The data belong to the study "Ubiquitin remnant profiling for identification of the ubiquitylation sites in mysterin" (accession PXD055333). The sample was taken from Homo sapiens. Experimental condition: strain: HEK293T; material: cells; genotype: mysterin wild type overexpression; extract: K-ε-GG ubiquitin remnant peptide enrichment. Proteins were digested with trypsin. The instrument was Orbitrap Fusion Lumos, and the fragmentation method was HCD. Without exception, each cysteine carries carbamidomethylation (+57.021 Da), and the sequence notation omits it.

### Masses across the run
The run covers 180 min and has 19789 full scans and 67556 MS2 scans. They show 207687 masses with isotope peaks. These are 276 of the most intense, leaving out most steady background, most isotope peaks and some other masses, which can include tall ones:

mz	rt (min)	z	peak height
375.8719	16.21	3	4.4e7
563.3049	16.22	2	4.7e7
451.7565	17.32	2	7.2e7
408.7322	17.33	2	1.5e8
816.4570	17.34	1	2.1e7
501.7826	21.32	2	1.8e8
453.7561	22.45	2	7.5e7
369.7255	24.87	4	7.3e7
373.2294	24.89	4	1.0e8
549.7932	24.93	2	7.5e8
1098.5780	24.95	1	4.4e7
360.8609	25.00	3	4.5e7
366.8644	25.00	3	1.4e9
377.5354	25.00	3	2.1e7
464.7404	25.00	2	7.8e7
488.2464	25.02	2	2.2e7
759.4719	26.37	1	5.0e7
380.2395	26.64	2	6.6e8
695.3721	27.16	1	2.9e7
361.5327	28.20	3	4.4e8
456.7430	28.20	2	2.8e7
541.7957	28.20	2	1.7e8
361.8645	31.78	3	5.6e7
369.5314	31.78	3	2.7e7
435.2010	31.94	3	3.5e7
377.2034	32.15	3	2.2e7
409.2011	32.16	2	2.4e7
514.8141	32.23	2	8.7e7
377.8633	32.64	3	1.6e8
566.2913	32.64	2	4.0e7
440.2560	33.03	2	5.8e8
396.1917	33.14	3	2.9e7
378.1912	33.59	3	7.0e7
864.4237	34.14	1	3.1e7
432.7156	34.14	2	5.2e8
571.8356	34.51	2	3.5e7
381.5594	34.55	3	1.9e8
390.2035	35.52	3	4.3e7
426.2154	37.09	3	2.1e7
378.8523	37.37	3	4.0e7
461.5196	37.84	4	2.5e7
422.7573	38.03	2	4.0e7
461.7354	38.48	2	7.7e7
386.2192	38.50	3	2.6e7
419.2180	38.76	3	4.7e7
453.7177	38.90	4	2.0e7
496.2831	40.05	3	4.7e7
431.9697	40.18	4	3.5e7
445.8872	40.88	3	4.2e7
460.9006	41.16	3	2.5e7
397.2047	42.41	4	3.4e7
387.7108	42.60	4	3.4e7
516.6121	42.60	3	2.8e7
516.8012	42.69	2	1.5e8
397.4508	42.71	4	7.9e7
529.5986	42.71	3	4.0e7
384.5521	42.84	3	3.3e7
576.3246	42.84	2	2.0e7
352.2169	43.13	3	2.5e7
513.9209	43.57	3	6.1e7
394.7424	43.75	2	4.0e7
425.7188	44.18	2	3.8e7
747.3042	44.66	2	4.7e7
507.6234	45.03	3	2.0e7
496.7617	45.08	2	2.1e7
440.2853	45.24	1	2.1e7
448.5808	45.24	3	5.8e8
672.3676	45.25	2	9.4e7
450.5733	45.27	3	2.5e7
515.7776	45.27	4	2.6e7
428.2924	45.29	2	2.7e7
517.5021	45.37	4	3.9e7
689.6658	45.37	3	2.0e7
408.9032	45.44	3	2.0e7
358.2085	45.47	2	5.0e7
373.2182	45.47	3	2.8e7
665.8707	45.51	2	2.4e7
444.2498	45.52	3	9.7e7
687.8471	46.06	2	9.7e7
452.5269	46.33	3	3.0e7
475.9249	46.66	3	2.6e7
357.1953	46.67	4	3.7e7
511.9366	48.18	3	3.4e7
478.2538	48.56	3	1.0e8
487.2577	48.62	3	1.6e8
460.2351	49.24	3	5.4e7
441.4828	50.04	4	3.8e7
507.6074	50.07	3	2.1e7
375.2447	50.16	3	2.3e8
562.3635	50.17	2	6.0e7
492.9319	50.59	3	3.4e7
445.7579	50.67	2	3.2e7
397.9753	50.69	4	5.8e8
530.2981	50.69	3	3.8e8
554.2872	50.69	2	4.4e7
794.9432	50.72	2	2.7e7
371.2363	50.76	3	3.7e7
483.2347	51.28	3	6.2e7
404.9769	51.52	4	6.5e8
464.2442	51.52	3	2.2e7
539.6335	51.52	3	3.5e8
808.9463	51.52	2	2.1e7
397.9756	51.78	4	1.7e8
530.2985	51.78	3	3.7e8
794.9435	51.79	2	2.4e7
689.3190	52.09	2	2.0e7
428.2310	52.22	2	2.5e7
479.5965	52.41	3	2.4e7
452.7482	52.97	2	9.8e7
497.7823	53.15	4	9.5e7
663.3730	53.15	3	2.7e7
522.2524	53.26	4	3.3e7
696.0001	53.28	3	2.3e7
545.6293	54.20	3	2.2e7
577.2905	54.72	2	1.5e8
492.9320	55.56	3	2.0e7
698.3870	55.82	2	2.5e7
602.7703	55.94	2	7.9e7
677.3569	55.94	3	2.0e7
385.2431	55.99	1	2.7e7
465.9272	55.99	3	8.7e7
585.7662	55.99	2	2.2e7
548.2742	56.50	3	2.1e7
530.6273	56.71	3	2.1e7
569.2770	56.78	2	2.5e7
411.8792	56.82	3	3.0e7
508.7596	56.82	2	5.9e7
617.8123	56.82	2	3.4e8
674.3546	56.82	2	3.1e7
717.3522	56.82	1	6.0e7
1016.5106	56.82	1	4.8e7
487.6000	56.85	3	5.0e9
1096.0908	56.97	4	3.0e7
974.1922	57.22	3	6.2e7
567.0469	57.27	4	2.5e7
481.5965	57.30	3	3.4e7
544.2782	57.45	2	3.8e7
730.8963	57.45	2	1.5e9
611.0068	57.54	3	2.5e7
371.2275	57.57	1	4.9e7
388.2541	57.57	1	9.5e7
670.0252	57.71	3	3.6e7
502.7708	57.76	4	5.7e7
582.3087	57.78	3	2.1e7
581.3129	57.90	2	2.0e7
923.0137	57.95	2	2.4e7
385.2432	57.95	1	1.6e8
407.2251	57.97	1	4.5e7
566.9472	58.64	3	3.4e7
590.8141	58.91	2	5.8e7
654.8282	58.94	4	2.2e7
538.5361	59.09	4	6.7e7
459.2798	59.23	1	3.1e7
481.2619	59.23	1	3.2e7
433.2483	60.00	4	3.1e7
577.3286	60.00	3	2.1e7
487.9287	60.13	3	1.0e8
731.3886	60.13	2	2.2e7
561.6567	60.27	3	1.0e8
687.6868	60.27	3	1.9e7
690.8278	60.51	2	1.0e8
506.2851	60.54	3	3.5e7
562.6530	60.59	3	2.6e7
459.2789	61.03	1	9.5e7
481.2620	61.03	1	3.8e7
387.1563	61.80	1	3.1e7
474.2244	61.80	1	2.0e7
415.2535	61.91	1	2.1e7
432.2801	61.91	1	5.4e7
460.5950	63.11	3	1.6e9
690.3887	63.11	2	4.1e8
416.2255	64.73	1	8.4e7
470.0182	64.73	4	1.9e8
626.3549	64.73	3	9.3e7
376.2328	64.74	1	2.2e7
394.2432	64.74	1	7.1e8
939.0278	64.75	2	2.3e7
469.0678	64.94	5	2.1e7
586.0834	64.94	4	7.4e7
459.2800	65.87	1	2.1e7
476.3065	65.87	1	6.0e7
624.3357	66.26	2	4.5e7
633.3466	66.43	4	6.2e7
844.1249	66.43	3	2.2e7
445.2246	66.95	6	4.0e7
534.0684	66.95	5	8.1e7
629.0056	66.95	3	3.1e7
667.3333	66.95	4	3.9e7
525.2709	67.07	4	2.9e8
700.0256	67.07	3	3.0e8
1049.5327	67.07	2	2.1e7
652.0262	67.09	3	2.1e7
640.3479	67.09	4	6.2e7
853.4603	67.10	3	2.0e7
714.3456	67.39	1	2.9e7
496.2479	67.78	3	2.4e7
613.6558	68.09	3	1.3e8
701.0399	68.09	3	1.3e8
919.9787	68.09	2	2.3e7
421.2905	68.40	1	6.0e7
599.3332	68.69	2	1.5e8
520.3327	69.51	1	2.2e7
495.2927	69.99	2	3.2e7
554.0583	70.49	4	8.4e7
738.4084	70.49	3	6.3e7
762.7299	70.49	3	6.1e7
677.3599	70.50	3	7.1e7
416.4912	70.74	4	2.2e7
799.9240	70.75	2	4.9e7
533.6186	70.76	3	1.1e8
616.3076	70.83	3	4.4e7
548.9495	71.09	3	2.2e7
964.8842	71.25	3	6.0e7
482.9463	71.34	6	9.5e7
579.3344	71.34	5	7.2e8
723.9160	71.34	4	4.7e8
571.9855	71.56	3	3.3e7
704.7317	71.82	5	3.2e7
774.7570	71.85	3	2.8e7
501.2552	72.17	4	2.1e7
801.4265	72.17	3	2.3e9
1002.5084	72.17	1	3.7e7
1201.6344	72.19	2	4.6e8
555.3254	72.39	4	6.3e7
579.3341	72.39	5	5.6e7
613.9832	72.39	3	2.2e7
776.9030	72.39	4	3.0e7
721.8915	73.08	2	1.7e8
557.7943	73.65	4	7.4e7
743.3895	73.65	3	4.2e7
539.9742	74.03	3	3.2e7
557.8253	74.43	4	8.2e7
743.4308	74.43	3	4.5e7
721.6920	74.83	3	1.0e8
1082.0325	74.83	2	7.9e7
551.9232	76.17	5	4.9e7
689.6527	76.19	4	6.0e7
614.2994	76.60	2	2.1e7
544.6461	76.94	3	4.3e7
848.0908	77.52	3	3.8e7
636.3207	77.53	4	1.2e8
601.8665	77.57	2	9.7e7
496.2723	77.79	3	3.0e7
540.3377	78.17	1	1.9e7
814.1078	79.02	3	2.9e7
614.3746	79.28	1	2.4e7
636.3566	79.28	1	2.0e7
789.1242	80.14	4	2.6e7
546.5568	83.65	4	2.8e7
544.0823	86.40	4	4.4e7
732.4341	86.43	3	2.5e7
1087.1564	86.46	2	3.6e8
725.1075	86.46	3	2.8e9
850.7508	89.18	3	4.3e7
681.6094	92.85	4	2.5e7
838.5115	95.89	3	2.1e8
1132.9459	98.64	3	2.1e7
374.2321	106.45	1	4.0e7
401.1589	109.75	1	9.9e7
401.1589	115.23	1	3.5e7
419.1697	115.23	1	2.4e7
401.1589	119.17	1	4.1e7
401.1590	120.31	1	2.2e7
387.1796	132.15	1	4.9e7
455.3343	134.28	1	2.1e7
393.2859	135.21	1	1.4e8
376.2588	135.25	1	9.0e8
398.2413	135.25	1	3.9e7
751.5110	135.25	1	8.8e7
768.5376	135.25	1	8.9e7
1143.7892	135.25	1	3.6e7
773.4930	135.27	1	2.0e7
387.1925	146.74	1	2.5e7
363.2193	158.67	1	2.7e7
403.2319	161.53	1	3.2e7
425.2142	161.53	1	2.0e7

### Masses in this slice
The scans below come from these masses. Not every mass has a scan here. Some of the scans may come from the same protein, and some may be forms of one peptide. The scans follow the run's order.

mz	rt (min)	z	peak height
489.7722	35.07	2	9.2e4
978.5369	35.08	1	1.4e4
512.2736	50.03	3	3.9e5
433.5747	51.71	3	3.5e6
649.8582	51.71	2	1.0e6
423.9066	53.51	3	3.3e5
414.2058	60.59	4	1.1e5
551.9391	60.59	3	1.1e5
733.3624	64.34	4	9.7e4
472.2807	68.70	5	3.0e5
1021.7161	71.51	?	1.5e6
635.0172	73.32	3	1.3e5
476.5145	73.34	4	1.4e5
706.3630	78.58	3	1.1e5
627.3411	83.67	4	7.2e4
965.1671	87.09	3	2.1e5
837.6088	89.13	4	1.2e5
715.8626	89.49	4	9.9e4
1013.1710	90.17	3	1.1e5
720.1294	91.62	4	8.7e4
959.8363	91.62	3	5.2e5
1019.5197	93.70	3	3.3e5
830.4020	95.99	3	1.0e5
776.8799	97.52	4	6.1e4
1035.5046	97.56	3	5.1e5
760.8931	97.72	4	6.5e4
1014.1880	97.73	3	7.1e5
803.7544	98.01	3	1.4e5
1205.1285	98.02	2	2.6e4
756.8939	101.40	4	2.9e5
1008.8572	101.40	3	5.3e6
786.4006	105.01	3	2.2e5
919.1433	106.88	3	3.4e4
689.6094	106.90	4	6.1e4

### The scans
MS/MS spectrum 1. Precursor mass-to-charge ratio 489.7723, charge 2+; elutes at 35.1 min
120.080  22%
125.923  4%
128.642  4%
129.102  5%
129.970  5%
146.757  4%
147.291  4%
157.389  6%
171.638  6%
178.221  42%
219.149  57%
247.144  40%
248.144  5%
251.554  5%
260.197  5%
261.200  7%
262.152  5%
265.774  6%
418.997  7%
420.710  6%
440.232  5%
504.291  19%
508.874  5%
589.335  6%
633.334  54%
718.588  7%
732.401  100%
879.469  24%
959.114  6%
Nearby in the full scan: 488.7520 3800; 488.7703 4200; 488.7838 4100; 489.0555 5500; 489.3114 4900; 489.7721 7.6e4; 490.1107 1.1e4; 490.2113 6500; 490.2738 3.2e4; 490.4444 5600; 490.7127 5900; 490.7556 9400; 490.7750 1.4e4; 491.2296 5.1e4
Sequences that fit:
- VFVEK[+114.0429]SR, probability 99%
Labelled peaks:
732.40 → y5
219.15 → a2
633.33 → y4
247.14 → b2
879.47 → y6
120.08 → F immonium
504.29 → y3
262.15 → y2

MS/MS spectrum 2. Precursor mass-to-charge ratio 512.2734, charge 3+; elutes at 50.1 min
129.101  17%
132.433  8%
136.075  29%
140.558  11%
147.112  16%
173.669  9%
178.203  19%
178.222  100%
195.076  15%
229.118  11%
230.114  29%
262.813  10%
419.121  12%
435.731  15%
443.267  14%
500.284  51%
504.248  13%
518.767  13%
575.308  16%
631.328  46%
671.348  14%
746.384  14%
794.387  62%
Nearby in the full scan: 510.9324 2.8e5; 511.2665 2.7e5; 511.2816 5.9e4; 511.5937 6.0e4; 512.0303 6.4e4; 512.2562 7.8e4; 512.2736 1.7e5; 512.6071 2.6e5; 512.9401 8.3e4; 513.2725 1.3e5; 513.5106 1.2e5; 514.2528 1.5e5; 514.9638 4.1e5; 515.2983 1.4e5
Sequences that fit:
- TQGVIK[+114.0429]YMGPAGAK, probability 99%
Labelled peaks:
794.39 → y8
500.28 → y6
631.33 → y7
136.08 → Y immonium
230.11 → b2
129.10 → y1-H2O
147.11 → y1
575.31 → y10²⁺
443.27 → y5
518.77 → y9²⁺

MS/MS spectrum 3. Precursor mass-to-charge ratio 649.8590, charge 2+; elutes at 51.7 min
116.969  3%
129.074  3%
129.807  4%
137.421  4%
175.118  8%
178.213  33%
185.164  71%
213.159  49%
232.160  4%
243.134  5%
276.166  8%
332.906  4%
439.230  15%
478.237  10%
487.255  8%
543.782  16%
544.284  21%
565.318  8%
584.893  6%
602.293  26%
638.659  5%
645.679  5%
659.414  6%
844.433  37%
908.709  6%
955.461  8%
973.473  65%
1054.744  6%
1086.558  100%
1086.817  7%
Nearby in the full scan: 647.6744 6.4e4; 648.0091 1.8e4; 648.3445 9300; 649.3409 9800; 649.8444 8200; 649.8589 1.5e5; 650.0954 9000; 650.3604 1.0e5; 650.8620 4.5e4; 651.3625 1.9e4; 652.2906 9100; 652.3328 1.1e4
Sequences that fit:
- VIIEK[+114.0429]YYTR, probability 99%
Labelled peaks:
1086.56 → y7
185.16 → a2
973.47 → y6
213.16 → b2
844.43 → y5
602.29 → y4
544.28 → y7²⁺ M+1
543.78 → y7²⁺
439.23 → y3
478.24 → y6-H2O²⁺
276.17 → y2
175.12 → y1
955.46 → y6-H2O
243.13 → internal-IE

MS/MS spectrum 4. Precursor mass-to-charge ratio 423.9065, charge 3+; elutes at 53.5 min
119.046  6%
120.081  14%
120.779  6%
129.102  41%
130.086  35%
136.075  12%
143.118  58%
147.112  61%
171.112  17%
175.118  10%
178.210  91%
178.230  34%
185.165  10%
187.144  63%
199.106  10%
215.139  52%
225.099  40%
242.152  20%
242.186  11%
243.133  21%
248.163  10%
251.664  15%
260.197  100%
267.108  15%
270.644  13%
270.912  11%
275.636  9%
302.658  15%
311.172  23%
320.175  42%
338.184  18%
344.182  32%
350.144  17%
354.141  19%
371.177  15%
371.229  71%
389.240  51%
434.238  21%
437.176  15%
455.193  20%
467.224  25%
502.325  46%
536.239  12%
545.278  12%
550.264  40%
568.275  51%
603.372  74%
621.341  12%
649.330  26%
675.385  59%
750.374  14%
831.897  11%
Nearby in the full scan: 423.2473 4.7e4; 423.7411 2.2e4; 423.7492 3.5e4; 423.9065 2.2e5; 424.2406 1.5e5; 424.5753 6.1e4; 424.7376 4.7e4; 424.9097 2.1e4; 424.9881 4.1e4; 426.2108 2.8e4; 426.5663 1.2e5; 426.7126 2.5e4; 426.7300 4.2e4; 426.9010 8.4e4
Sequences that fit:
- LSHETVTIELK, probability 99%
Labelled peaks:
260.20 → y2
603.37 → y5
371.23 → y3-H2O
187.14 → internal-TI-CO
147.11 → y1
215.14 → internal-TI
568.28 → b5
389.24 → y3
502.33 → y4
320.18 → b3-H2O
129.10 → y1-H2O
550.26 → b5-H2O
225.10 → internal-SH
130.09 → y1-NH3
344.18 → internal-TIE
649.33 → b6-H2O
467.22 → b4
243.13 → internal-IE
354.14 → internal-SHE
338.18 → b3
267.11 → internal-HE
251.66 → y4²⁺
750.37 → b7-H2O
242.19 → y2-H2O
275.64 → b5-H2O²⁺

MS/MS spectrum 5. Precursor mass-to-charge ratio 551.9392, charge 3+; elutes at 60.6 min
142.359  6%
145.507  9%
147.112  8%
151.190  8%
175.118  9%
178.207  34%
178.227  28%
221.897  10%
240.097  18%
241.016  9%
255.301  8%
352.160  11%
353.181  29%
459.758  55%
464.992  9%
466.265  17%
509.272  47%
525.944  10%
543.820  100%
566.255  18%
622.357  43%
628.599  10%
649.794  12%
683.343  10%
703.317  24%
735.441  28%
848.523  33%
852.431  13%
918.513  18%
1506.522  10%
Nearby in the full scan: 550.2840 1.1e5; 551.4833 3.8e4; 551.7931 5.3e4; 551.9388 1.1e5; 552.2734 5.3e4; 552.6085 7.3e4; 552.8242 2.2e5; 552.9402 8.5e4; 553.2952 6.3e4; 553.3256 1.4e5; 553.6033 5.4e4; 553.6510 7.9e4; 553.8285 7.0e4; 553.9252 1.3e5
Sequences that fit:
- LK[+114.0429]DYAFVHFEDR, probability 99%
Labelled peaks:
353.18 → b5²⁺
703.32 → y5
566.26 → y4
852.43 → b6
649.79 → y10²⁺
352.16 → y5²⁺
175.12 → y1

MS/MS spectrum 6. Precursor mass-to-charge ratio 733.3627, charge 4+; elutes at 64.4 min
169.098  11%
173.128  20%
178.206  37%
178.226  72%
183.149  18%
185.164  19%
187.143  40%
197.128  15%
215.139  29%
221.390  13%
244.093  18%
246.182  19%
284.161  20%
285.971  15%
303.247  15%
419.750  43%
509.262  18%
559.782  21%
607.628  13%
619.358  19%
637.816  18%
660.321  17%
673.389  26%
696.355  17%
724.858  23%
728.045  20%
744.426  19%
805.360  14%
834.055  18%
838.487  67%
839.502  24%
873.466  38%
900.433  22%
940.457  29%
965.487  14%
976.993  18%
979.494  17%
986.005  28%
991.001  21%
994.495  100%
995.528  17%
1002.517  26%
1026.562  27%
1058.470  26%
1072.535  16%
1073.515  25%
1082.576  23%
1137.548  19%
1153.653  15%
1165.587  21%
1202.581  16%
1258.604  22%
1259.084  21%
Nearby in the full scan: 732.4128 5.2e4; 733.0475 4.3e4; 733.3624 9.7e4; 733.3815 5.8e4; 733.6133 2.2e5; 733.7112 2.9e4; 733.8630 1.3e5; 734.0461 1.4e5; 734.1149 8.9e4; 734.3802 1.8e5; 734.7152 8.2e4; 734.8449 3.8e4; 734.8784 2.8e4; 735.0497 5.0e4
Sequences that fit:
- LTSLNEEYTK[+114.0429]NKTEYEEAQDAIVK, probability 50%
- LTSLNEEYTKNK[+114.0429]TEYEEAQDAIVK, probability 40%
Labelled peaks (best match):
187.14 → a2
873.47 → y8
215.14 → b2
940.46 → y15²⁺
1002.52 → y9
673.39 → y6
1258.60 → y20²⁺
1165.59 → y10
991.00 → y16²⁺
284.16 → b3-H2O
744.43 → y7
246.18 → y2
1072.54 → y17²⁺
197.13 → b2-H2O

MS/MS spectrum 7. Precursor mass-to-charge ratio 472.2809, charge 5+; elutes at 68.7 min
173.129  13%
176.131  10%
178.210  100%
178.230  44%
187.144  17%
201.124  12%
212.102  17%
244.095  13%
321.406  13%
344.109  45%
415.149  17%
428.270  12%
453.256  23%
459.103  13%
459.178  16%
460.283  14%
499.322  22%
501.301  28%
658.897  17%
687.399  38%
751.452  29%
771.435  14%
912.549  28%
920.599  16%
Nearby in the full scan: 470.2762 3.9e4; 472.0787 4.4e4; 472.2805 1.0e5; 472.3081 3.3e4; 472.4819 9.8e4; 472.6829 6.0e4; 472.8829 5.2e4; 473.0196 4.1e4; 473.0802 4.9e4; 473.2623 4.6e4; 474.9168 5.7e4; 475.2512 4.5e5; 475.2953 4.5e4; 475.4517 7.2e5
Sequences that fit: unidentified

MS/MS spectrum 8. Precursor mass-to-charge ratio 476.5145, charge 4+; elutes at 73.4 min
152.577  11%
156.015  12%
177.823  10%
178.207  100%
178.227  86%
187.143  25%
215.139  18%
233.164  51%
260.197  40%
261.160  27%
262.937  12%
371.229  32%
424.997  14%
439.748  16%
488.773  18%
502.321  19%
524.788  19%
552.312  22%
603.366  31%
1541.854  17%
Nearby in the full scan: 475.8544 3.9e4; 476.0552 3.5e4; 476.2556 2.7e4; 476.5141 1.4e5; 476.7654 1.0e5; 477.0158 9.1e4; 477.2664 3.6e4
Compared with scan 4, the neutral mass is about 633.33 Da heavier. The peaks in common include scan 4's y2, y4 and y5.
Sequences that fit:
- FLMK[+114.0429]LSHETVTIELK, probability 90%
Labelled peaks:
233.16 → a2
260.20 → y2
371.23 → y3-H2O
603.37 → y5
261.16 → b2
502.32 → y4
439.75 → y14⁴⁺

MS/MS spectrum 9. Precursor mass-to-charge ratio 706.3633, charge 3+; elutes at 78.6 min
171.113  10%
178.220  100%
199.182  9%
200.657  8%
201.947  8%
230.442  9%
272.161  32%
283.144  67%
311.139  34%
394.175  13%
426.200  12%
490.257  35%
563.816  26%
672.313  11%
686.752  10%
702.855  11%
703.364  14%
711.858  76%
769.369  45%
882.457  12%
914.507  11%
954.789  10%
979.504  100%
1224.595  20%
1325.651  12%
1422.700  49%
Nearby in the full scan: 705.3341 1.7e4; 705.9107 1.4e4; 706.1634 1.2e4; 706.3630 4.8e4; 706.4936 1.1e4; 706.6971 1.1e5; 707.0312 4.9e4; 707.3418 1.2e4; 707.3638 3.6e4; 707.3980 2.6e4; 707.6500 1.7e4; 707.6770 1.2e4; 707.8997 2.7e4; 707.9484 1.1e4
Sequences that fit:
- YFTLGLPTGSTPLGCYK[+114.0429]K, probability 90%
Labelled peaks:
979.50 → y7
711.86 → y12²⁺
283.14 → a2
1422.70 → y12
769.37 → y5
490.26 → y7²⁺
311.14 → b2
272.16 → internal-TLG
1224.60 → y10
394.18 → b3-H2O
882.46 → y6
1325.65 → y11
702.86 → y12-H2O²⁺
171.11 → internal-LG

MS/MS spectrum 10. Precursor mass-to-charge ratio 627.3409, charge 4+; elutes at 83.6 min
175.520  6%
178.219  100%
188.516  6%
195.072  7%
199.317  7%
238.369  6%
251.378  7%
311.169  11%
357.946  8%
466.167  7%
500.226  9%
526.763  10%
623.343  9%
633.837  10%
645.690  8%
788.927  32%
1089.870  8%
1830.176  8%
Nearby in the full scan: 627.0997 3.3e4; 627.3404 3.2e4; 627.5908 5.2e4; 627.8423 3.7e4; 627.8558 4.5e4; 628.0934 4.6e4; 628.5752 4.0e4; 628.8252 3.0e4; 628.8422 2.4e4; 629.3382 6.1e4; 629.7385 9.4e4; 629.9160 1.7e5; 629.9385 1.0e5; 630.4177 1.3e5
Sequences that fit:
- LYQGINQLPNVIQALEK[+114.0429]HEGK, probability 50%
- LYQGINQLPNVIQALEKHEGK[+114.0429], probability 10%
- anything else, probability 40%
Labelled peaks (best match):
788.93 → y13²⁺
633.84 → y10²⁺

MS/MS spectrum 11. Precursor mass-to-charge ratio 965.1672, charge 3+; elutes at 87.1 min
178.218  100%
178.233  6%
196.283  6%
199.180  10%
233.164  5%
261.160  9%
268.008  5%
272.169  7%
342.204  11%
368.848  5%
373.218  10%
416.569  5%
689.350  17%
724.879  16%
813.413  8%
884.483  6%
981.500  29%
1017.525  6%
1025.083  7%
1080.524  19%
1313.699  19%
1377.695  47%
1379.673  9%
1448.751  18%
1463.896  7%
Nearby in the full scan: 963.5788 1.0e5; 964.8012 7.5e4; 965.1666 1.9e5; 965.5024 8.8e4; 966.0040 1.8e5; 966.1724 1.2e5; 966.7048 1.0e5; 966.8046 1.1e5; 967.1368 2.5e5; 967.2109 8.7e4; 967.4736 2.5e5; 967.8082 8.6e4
Sequences that fit:
- LLDFGSLSNLQVTQPTVGM[+15.9949]NFK[+114.0429]TPR, probability 60%
- anything else, probability 40%
Labelled peaks:
1377.70 → y11
1313.70 → y11-CH4SO
1080.52 → y8
689.35 → y11²⁺
342.20 → b3
373.22 → y3
199.18 → a2
272.17 → y2

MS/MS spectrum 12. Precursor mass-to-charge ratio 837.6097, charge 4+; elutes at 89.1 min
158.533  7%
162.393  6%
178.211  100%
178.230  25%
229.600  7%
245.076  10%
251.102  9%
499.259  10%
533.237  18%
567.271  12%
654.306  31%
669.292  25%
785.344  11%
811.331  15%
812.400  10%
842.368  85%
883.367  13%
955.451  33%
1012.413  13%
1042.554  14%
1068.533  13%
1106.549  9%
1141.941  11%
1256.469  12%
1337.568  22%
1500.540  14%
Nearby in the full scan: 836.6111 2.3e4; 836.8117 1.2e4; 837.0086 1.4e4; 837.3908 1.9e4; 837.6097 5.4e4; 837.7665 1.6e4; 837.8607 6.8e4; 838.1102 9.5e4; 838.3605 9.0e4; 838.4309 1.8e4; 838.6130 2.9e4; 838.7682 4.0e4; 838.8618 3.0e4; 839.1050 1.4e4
Sequences that fit:
- GLGEHEMEEDEEDYESSAK[+114.0429]LLGMSFMNR, probability 90%
Labelled peaks:
842.37 → y7
955.45 → y8
654.31 → y5
1500.54 → b13
1012.41 → b9
883.37 → b8
1068.53 → y9
1256.47 → b11
567.27 → y4
785.34 → y6
245.08 → internal-ED

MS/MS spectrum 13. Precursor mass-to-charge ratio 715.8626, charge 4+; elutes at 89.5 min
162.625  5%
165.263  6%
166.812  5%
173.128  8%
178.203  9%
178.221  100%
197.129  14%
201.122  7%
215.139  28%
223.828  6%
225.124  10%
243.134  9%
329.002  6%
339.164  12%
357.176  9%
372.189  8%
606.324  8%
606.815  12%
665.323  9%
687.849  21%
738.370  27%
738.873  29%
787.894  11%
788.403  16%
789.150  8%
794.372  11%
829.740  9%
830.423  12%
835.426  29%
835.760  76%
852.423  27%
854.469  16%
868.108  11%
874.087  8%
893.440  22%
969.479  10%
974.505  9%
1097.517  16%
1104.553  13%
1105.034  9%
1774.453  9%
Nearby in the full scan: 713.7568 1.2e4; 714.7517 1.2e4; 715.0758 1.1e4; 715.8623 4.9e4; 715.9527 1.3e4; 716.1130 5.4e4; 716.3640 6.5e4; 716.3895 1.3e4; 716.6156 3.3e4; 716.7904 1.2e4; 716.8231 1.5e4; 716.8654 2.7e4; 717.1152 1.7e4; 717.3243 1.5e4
Sequences that fit:
- ELNPSLNFK[+114.0429]EVTYELDHPGFQIR, probability 90%
Labelled peaks:
835.76 → y20³⁺ M+1
738.87 → y12²⁺ M+1
835.43 → y20³⁺
215.14 → a2
738.37 → y12²⁺
852.42 → y14²⁺
687.85 → y11²⁺
788.40 → y13²⁺ M+1
854.47 → y7
339.16 → b3-H2O
787.89 → y13²⁺
225.12 → b2-H2O
969.48 → y8
243.13 → b2
357.18 → b3

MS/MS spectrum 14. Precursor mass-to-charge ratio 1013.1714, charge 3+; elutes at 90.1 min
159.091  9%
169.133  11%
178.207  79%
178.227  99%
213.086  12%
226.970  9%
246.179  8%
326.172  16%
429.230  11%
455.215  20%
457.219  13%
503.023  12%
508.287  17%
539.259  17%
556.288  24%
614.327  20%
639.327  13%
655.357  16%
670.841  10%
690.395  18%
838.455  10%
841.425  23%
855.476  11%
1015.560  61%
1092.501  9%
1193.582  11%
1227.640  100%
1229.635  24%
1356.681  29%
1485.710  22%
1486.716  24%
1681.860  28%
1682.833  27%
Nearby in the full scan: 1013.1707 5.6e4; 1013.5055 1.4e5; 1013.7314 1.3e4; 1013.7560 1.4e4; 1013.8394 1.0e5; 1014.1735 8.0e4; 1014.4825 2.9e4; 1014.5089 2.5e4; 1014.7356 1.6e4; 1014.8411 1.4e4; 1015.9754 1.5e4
Sequences that fit:
- VWGNVVTVEWADPVEEPDPEVMAK[+114.0429]VK, probability 90%
Labelled peaks:
1227.64 → y10
1015.56 → y8
1356.68 → b12
1681.86 → y14
556.29 → b5
1486.72 → y12 M+1
841.43 → y14²⁺
1485.71 → y12
614.33 → y10²⁺
455.22 → internal-PVEE
690.40 → y5
539.26 → b5-NH3
508.29 → y8²⁺
326.17 → internal-PVE
655.36 → b6
457.22 → b4
213.09 → internal-DP
855.48 → b8
838.46 → b8-NH3
159.09 → W immonium
246.18 → y2

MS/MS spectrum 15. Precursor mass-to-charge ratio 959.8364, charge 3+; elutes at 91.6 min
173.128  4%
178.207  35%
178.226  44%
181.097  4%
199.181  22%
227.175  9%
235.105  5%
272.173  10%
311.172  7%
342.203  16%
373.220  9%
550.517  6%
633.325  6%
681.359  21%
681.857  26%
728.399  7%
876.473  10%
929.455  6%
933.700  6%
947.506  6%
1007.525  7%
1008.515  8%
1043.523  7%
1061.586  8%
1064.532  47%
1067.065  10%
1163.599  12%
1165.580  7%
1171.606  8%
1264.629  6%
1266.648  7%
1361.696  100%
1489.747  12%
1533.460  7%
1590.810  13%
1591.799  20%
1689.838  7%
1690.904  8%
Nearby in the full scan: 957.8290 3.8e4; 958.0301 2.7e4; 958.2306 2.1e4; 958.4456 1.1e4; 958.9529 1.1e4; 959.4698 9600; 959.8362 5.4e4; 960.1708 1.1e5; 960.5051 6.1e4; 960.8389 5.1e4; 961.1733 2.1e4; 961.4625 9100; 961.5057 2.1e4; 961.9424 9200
Sequences that fit:
- LLDFGSLSNLQVTQPTVGMNFK[+114.0429]TPR, probability 99%
Labelled peaks:
1361.70 → y11
1064.53 → y8
681.86 → y11²⁺ M+1
199.18 → a2
681.36 → y11²⁺
342.20 → b3
1590.81 → y13
1163.60 → y9
1489.75 → y12
876.47 → y6
272.17 → y2
227.18 → b2
373.22 → y3
1171.61 → b11-NH3
1043.52 → b10-NH3
1007.53 → y7
728.40 → b7-H2O
1264.63 → y10
633.33 → b6
929.46 → b9-H2O

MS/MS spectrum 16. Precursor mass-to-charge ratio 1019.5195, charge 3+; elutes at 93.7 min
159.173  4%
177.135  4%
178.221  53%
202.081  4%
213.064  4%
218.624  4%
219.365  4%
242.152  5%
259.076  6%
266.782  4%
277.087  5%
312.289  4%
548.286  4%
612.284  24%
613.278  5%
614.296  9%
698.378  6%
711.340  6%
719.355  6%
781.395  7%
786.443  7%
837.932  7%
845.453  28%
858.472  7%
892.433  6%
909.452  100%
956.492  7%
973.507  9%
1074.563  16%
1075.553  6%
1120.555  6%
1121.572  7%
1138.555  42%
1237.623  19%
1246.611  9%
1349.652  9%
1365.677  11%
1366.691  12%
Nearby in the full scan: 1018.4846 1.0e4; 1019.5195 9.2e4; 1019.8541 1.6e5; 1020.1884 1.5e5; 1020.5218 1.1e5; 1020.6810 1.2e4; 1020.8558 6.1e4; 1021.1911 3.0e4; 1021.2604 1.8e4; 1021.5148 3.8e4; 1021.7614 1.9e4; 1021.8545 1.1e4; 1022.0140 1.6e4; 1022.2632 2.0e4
Sequences that fit:
- EM[+15.9949]LK[+114.0429]LLDFGSLSNLQVTQPTVGM[+15.9949]NFK, probability 90%
Labelled peaks:
909.45 → y8
1138.56 → y10
845.45 → y8-CH4SO
612.28 → y5
1237.62 → y11
1074.56 → b18²⁺
1366.69 → y12 M+1
1365.68 → y12
1246.61 → b10-H2O
614.30 → b4-H2O
973.51 → b7
858.47 → b6
956.49 → b7-NH3
781.40 → b13-NH3²⁺
837.93 → b14-NH3²⁺
892.43 → y8-NH3
1120.56 → b8
259.08 → b2-H2O
711.34 → y6
242.15 → internal-LQ
277.09 → b2
202.08 → internal-SN

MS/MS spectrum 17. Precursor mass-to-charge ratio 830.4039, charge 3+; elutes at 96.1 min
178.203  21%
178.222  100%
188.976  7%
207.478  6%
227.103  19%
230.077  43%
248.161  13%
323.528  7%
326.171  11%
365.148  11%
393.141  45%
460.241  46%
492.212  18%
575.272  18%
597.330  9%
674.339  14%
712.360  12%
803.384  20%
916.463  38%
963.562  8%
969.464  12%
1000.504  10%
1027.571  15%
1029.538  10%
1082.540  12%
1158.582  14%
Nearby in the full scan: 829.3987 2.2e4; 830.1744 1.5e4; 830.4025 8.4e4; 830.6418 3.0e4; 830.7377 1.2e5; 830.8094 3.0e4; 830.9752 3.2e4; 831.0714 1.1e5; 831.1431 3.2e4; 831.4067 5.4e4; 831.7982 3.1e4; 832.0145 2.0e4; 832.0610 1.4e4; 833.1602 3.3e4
Sequences that fit:
- DNYVPEVSALDQEIIEVDPDTK, probability 99%
Labelled peaks:
460.24 → y4
393.14 → b3
230.08 → b2
916.46 → y8
803.38 → y7
227.10 → internal-PE
575.27 → y5
492.21 → b4
1158.58 → y10
674.34 → y6
248.16 → y2
365.15 → a3
326.17 → internal-VPE
1029.54 → y9

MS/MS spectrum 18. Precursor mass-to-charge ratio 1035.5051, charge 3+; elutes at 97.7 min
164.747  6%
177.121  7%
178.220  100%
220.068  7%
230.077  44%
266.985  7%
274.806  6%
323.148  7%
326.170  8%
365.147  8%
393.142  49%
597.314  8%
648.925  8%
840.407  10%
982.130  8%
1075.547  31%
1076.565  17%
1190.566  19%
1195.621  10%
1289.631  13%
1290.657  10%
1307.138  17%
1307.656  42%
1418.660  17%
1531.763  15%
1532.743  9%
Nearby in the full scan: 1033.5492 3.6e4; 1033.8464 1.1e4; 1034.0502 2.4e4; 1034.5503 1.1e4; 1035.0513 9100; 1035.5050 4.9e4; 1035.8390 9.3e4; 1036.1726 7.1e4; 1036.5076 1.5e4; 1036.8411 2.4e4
Relative to scan 17, the neutral mass is about 615.30 Da heavier. The peaks in common include scan 17's b2 and b3. Moved by the same mass: scan 17's y4 to 1075.55 (y8 here), y5 to 1190.57 (y9 here), y6 to 1289.63 (y10 here), y7 to 1418.66 (y11 here), y8 to 1531.76 (y12 here).
Sequences that fit:
- DNYVPEVSALDQEIIEVDPDTK[+114.0429]EMLK, probability 85%
- DNYVPEVSALDQEIIEVDPDTKEMLK[+114.0429], probability 5%
Labelled peaks (best match):
393.14 → b3
230.08 → b2
1075.55 → y8
1190.57 → y9
1307.14 → y22²⁺
1418.66 → y11
1531.76 → y12
1289.63 → y10
365.15 → a3
326.17 → internal-VPE

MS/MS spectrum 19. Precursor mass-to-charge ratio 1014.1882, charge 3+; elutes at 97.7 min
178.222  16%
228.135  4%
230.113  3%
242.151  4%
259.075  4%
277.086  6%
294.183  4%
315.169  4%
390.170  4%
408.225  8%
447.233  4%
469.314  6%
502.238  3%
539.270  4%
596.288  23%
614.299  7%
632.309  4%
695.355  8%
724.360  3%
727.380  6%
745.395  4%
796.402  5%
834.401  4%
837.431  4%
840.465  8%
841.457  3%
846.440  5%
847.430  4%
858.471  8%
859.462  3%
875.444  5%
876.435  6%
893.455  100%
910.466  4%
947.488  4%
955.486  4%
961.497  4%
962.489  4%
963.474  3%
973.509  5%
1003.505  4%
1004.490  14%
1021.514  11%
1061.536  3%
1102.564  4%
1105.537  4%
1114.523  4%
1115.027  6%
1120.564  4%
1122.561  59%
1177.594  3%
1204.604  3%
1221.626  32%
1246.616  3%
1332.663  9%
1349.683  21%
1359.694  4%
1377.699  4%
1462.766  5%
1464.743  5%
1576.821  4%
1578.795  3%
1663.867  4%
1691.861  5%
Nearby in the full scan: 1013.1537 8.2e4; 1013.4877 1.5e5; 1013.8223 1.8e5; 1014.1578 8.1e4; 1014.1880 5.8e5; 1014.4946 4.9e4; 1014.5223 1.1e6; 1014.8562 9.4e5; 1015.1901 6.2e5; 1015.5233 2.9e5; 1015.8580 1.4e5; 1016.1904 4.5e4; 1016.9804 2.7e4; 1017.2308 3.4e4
Compared with scan 16, this peptide measures about 15.99 Da lighter. The peaks in common include scan 16's b2, b6, b7 and b8. Moved by the same mass: that scan's y5 to 596.29, y6 to 695.36, y8 to 893.46, y10 to 1122.56, y11 to 1221.63.
Sequences that fit:
- EM[+15.9949]LK[+114.0429]LLDFGSLSNLQVTQPTVGMNFK, probability 99%
Labelled peaks:
893.46 → y8
1122.56 → y10
1221.63 → y11
596.29 → y5
1349.68 → y12
1004.49 → y9-NH3
1021.51 → y9
1332.66 → y12-NH3
858.47 → b6
840.47 → b6-H2O
695.36 → y6
408.23 → y3
614.30 → b4-H2O
727.38 → b5-H2O
876.44 → y8-NH3
277.09 → b2
469.31 → internal-LK[+114.0429]L
875.44 → y8-H2O
846.44 → b14²⁺
796.40 → y7
1462.77 → y13
973.51 → b7
1691.86 → b14
1464.74 → b12
910.47 → b15²⁺
1003.51 → y9-H2O
745.40 → b5
1120.56 → b8
837.43 → b14-H2O²⁺
315.17 → internal-LSN
242.15 → internal-LQ
259.08 → b2-H2O
632.31 → b4
447.23 → y8²⁺
390.17 → b3
1105.54 → y10-NH3
228.14 → internal-NL
1377.70 → b11
539.27 → y4
955.49 → b7-H2O
1102.56 → b8-H2O
294.18 → y2
1576.82 → y14
1663.87 → y15
1359.69 → b11-H2O
1246.62 → b10-H2O
841.46 → b6-NH3
230.11 → internal-TQ
1578.80 → b13
1177.59 → b9
1204.60 → y11-NH3
724.36 → b12-NH3²⁺

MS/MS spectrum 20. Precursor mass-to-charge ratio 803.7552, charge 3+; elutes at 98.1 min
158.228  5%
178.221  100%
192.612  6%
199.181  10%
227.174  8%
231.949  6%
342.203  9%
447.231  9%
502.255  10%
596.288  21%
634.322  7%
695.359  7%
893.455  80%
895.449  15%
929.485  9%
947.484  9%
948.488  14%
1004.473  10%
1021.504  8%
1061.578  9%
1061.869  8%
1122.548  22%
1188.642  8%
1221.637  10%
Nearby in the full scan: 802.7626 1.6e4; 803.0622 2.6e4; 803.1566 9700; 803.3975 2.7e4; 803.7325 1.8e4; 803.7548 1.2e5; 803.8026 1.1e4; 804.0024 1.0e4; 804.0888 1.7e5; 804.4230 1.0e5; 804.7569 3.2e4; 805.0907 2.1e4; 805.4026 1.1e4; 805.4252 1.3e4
Against scan 15, the neutral mass is about 468.24 Da lighter. Recurring here: scan 15's b2 and b3. Moved by the same mass, divided by the ion's charge: that scan's y8 to 596.29 (y5 here), y9 to 695.36 (y6 here), y11 to 893.46 (y8 here), y11²⁺ to 447.23 (y8²⁺ here), y12 to 1021.50 (y9 here).
Sequences that fit:
- LLDFGSLSNLQVTQPTVGMNFK, probability 90%
Labelled peaks:
893.46 → y8
1122.55 → y10
596.29 → y5
1221.64 → y11
502.26 → y9-H2O²⁺
199.18 → a2
1004.47 → y9-NH3
447.23 → y8²⁺
342.20 → b3
929.49 → b9-H2O
947.48 → b9
1188.64 → b11
227.17 → b2
1021.50 → y9
695.36 → y6

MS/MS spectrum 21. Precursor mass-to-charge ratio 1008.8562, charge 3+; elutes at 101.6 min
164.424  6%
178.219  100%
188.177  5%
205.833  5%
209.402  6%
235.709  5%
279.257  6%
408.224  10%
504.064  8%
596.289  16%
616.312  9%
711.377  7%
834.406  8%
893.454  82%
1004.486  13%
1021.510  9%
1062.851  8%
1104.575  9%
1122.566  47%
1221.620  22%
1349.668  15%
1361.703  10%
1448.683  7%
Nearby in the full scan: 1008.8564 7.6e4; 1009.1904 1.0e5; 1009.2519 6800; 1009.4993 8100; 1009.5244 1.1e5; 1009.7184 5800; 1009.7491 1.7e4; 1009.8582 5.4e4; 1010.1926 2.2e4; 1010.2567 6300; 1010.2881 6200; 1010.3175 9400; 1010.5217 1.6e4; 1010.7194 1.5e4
Compared with scan 19, the neutral mass is about 16.00 Da lighter. Recurring here: that scan's y3, y5, y8, y9, y10, y11 and y12. Moved by the same mass: scan 19's b4 to 616.31, b8 to 1104.58, b11 to 1361.70.
Sequences that fit:
- EMLK[+114.0429]LLDFGSLSNLQVTQPTVGMNFK, probability 90%
Labelled peaks:
893.45 → y8
1122.57 → y10
1221.62 → y11
596.29 → y5
1349.67 → y12
1004.49 → y9-NH3
408.22 → y3
1361.70 → b11
1021.51 → y9
616.31 → b4
1104.58 → b8
711.38 → b5-H2O

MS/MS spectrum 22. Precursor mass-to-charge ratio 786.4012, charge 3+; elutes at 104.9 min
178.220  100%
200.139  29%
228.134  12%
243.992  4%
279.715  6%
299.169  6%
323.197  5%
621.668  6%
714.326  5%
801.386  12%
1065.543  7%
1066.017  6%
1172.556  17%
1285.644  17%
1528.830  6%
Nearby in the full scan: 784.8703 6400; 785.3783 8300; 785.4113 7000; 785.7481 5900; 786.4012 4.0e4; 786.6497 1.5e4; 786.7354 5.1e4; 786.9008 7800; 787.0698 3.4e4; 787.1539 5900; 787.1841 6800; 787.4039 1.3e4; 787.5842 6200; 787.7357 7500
Sequences that fit:
- NLATTVTEEILEK[+114.0429]SFSEFGK, probability 90%
Labelled peaks:
200.14 → a2
1285.64 → y10
1172.56 → y9
228.13 → b2
801.39 → y7
1065.54 → y18²⁺
299.17 → b3

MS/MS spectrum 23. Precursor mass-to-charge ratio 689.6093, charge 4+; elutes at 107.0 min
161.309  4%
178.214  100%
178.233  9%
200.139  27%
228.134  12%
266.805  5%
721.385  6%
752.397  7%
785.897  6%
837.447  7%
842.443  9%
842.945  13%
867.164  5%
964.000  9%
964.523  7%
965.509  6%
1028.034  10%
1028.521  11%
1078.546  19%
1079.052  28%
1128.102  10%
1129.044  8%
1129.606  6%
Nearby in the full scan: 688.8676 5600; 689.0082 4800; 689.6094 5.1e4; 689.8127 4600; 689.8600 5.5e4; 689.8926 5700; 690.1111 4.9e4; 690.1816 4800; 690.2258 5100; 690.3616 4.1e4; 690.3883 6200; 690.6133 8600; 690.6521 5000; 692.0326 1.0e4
Sequences that fit:
- NLATTVTEEILEK[+114.0429]SFSEFGKLER, probability 85%
- anything else, probability 15%
Labelled peaks:
1079.05 → y17²⁺ M+1
200.14 → a2
1078.55 → y17²⁺
842.95 → y13²⁺ M+1
228.13 → b2
1028.03 → y16²⁺
1128.10 → y18²⁺
842.44 → y13²⁺
752.40 → y18³⁺
721.39 → y11²⁺
785.90 → y12²⁺
965.51 → y8

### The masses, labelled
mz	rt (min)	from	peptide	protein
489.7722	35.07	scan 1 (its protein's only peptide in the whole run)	VFVEK[+114.0429]SR	TMEM237 (rests on one peptide)
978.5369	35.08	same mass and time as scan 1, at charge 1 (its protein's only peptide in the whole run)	VFVEK[+114.0429]SR	TMEM237 (rests on one peptide)
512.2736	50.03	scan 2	TQGVIK[+114.0429]YMGPAGAK	MSH2
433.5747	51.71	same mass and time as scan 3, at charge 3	VIIEK[+114.0429]YYTR	RPS17
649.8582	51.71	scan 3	VIIEK[+114.0429]YYTR	RPS17
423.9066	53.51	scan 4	LSHETVTIELK	SNRPD1
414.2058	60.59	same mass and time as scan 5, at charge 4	LK[+114.0429]DYAFVHFEDR	HNRNPR
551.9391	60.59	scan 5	LK[+114.0429]DYAFVHFEDR	HNRNPR
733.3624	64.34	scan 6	LTSLNEEYTK[+114.0429]NKTEYEEAQDAIVK (site uncertain)	MSH2
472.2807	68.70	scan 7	no label	-
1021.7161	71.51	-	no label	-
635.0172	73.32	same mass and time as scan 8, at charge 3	FLMK[+114.0429]LSHETVTIELK	SNRPD1
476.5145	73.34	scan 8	FLMK[+114.0429]LSHETVTIELK	SNRPD1
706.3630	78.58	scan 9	YFTLGLPTGSTPLGCYK[+114.0429]K	GNPDA1 (or a close relative)
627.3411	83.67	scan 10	LYQGINQLPNVIQALEK[+114.0429]HEGK (only a guess)	MSH2, if the peptide is right
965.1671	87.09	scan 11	LLDFGSLSNLQVTQPTVGM[+15.9949]NFK[+114.0429]TPR (uncertain)	RPS17, if the peptide is right
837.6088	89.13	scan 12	GLGEHEMEEDEEDYESSAK[+114.0429]LLGMSFMNR	LNPEP
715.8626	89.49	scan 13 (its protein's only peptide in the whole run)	ELNPSLNFK[+114.0429]EVTYELDHPGFQIR	CNOT1 (rests on one peptide)
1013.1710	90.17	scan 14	VWGNVVTVEWADPVEEPDPEVMAK[+114.0429]VK	HNRNPR
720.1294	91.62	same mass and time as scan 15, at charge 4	LLDFGSLSNLQVTQPTVGMNFK[+114.0429]TPR	RPS17
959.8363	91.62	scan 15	LLDFGSLSNLQVTQPTVGMNFK[+114.0429]TPR	RPS17
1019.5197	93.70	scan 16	EM[+15.9949]LK[+114.0429]LLDFGSLSNLQVTQPTVGM[+15.9949]NFK	RPS17
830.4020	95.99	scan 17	DNYVPEVSALDQEIIEVDPDTK	RPS17
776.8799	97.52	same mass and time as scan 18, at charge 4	DNYVPEVSALDQEIIEVDPDTK[+114.0429]EMLK (site uncertain)	RPS17
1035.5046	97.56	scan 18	DNYVPEVSALDQEIIEVDPDTK[+114.0429]EMLK (site uncertain)	RPS17
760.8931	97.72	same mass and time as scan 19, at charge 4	EM[+15.9949]LK[+114.0429]LLDFGSLSNLQVTQPTVGMNFK	RPS17
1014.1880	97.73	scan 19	EM[+15.9949]LK[+114.0429]LLDFGSLSNLQVTQPTVGMNFK	RPS17
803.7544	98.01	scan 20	LLDFGSLSNLQVTQPTVGMNFK	RPS17
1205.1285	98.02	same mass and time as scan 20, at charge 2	LLDFGSLSNLQVTQPTVGMNFK	RPS17
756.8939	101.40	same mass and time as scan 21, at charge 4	EMLK[+114.0429]LLDFGSLSNLQVTQPTVGMNFK	RPS17
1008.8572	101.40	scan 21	EMLK[+114.0429]LLDFGSLSNLQVTQPTVGMNFK	RPS17
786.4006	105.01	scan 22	NLATTVTEEILEK[+114.0429]SFSEFGK	HNRNPR
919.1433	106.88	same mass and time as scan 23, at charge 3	NLATTVTEEILEK[+114.0429]SFSEFGKLER	HNRNPR
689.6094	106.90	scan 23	NLATTVTEEILEK[+114.0429]SFSEFGKLER	HNRNPR

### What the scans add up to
- Scans 2 and 6: 2 peptides of DNA mismatch repair protein Msh2 (MSH2, P43246). These scans cover residues 60-73 and 556-579 of its 934 residues. Scan 10 may belong here too.
- Scans 3, 15, 16, 17, 18, 19, 20 and 21: 6 peptides of Small ribosomal subunit protein eS17 (RPS17, P08708). These scans cover residues 15-23 and 82-132 of its 135 residues. Scan 11 may belong here too.
- Scans 4 and 8: 2 peptides of Small nuclear ribonucleoprotein Sm D1 (SNRPD1, P62314). These scans cover residues 6-20 of its 119 residues.
- Scans 5, 14, 22 and 23: 4 peptides of Heterogeneous nuclear ribonucleoprotein R (HNRNPR, O43390). These scans cover residues 316-341, 347-369 and 373-384 of its 633 residues.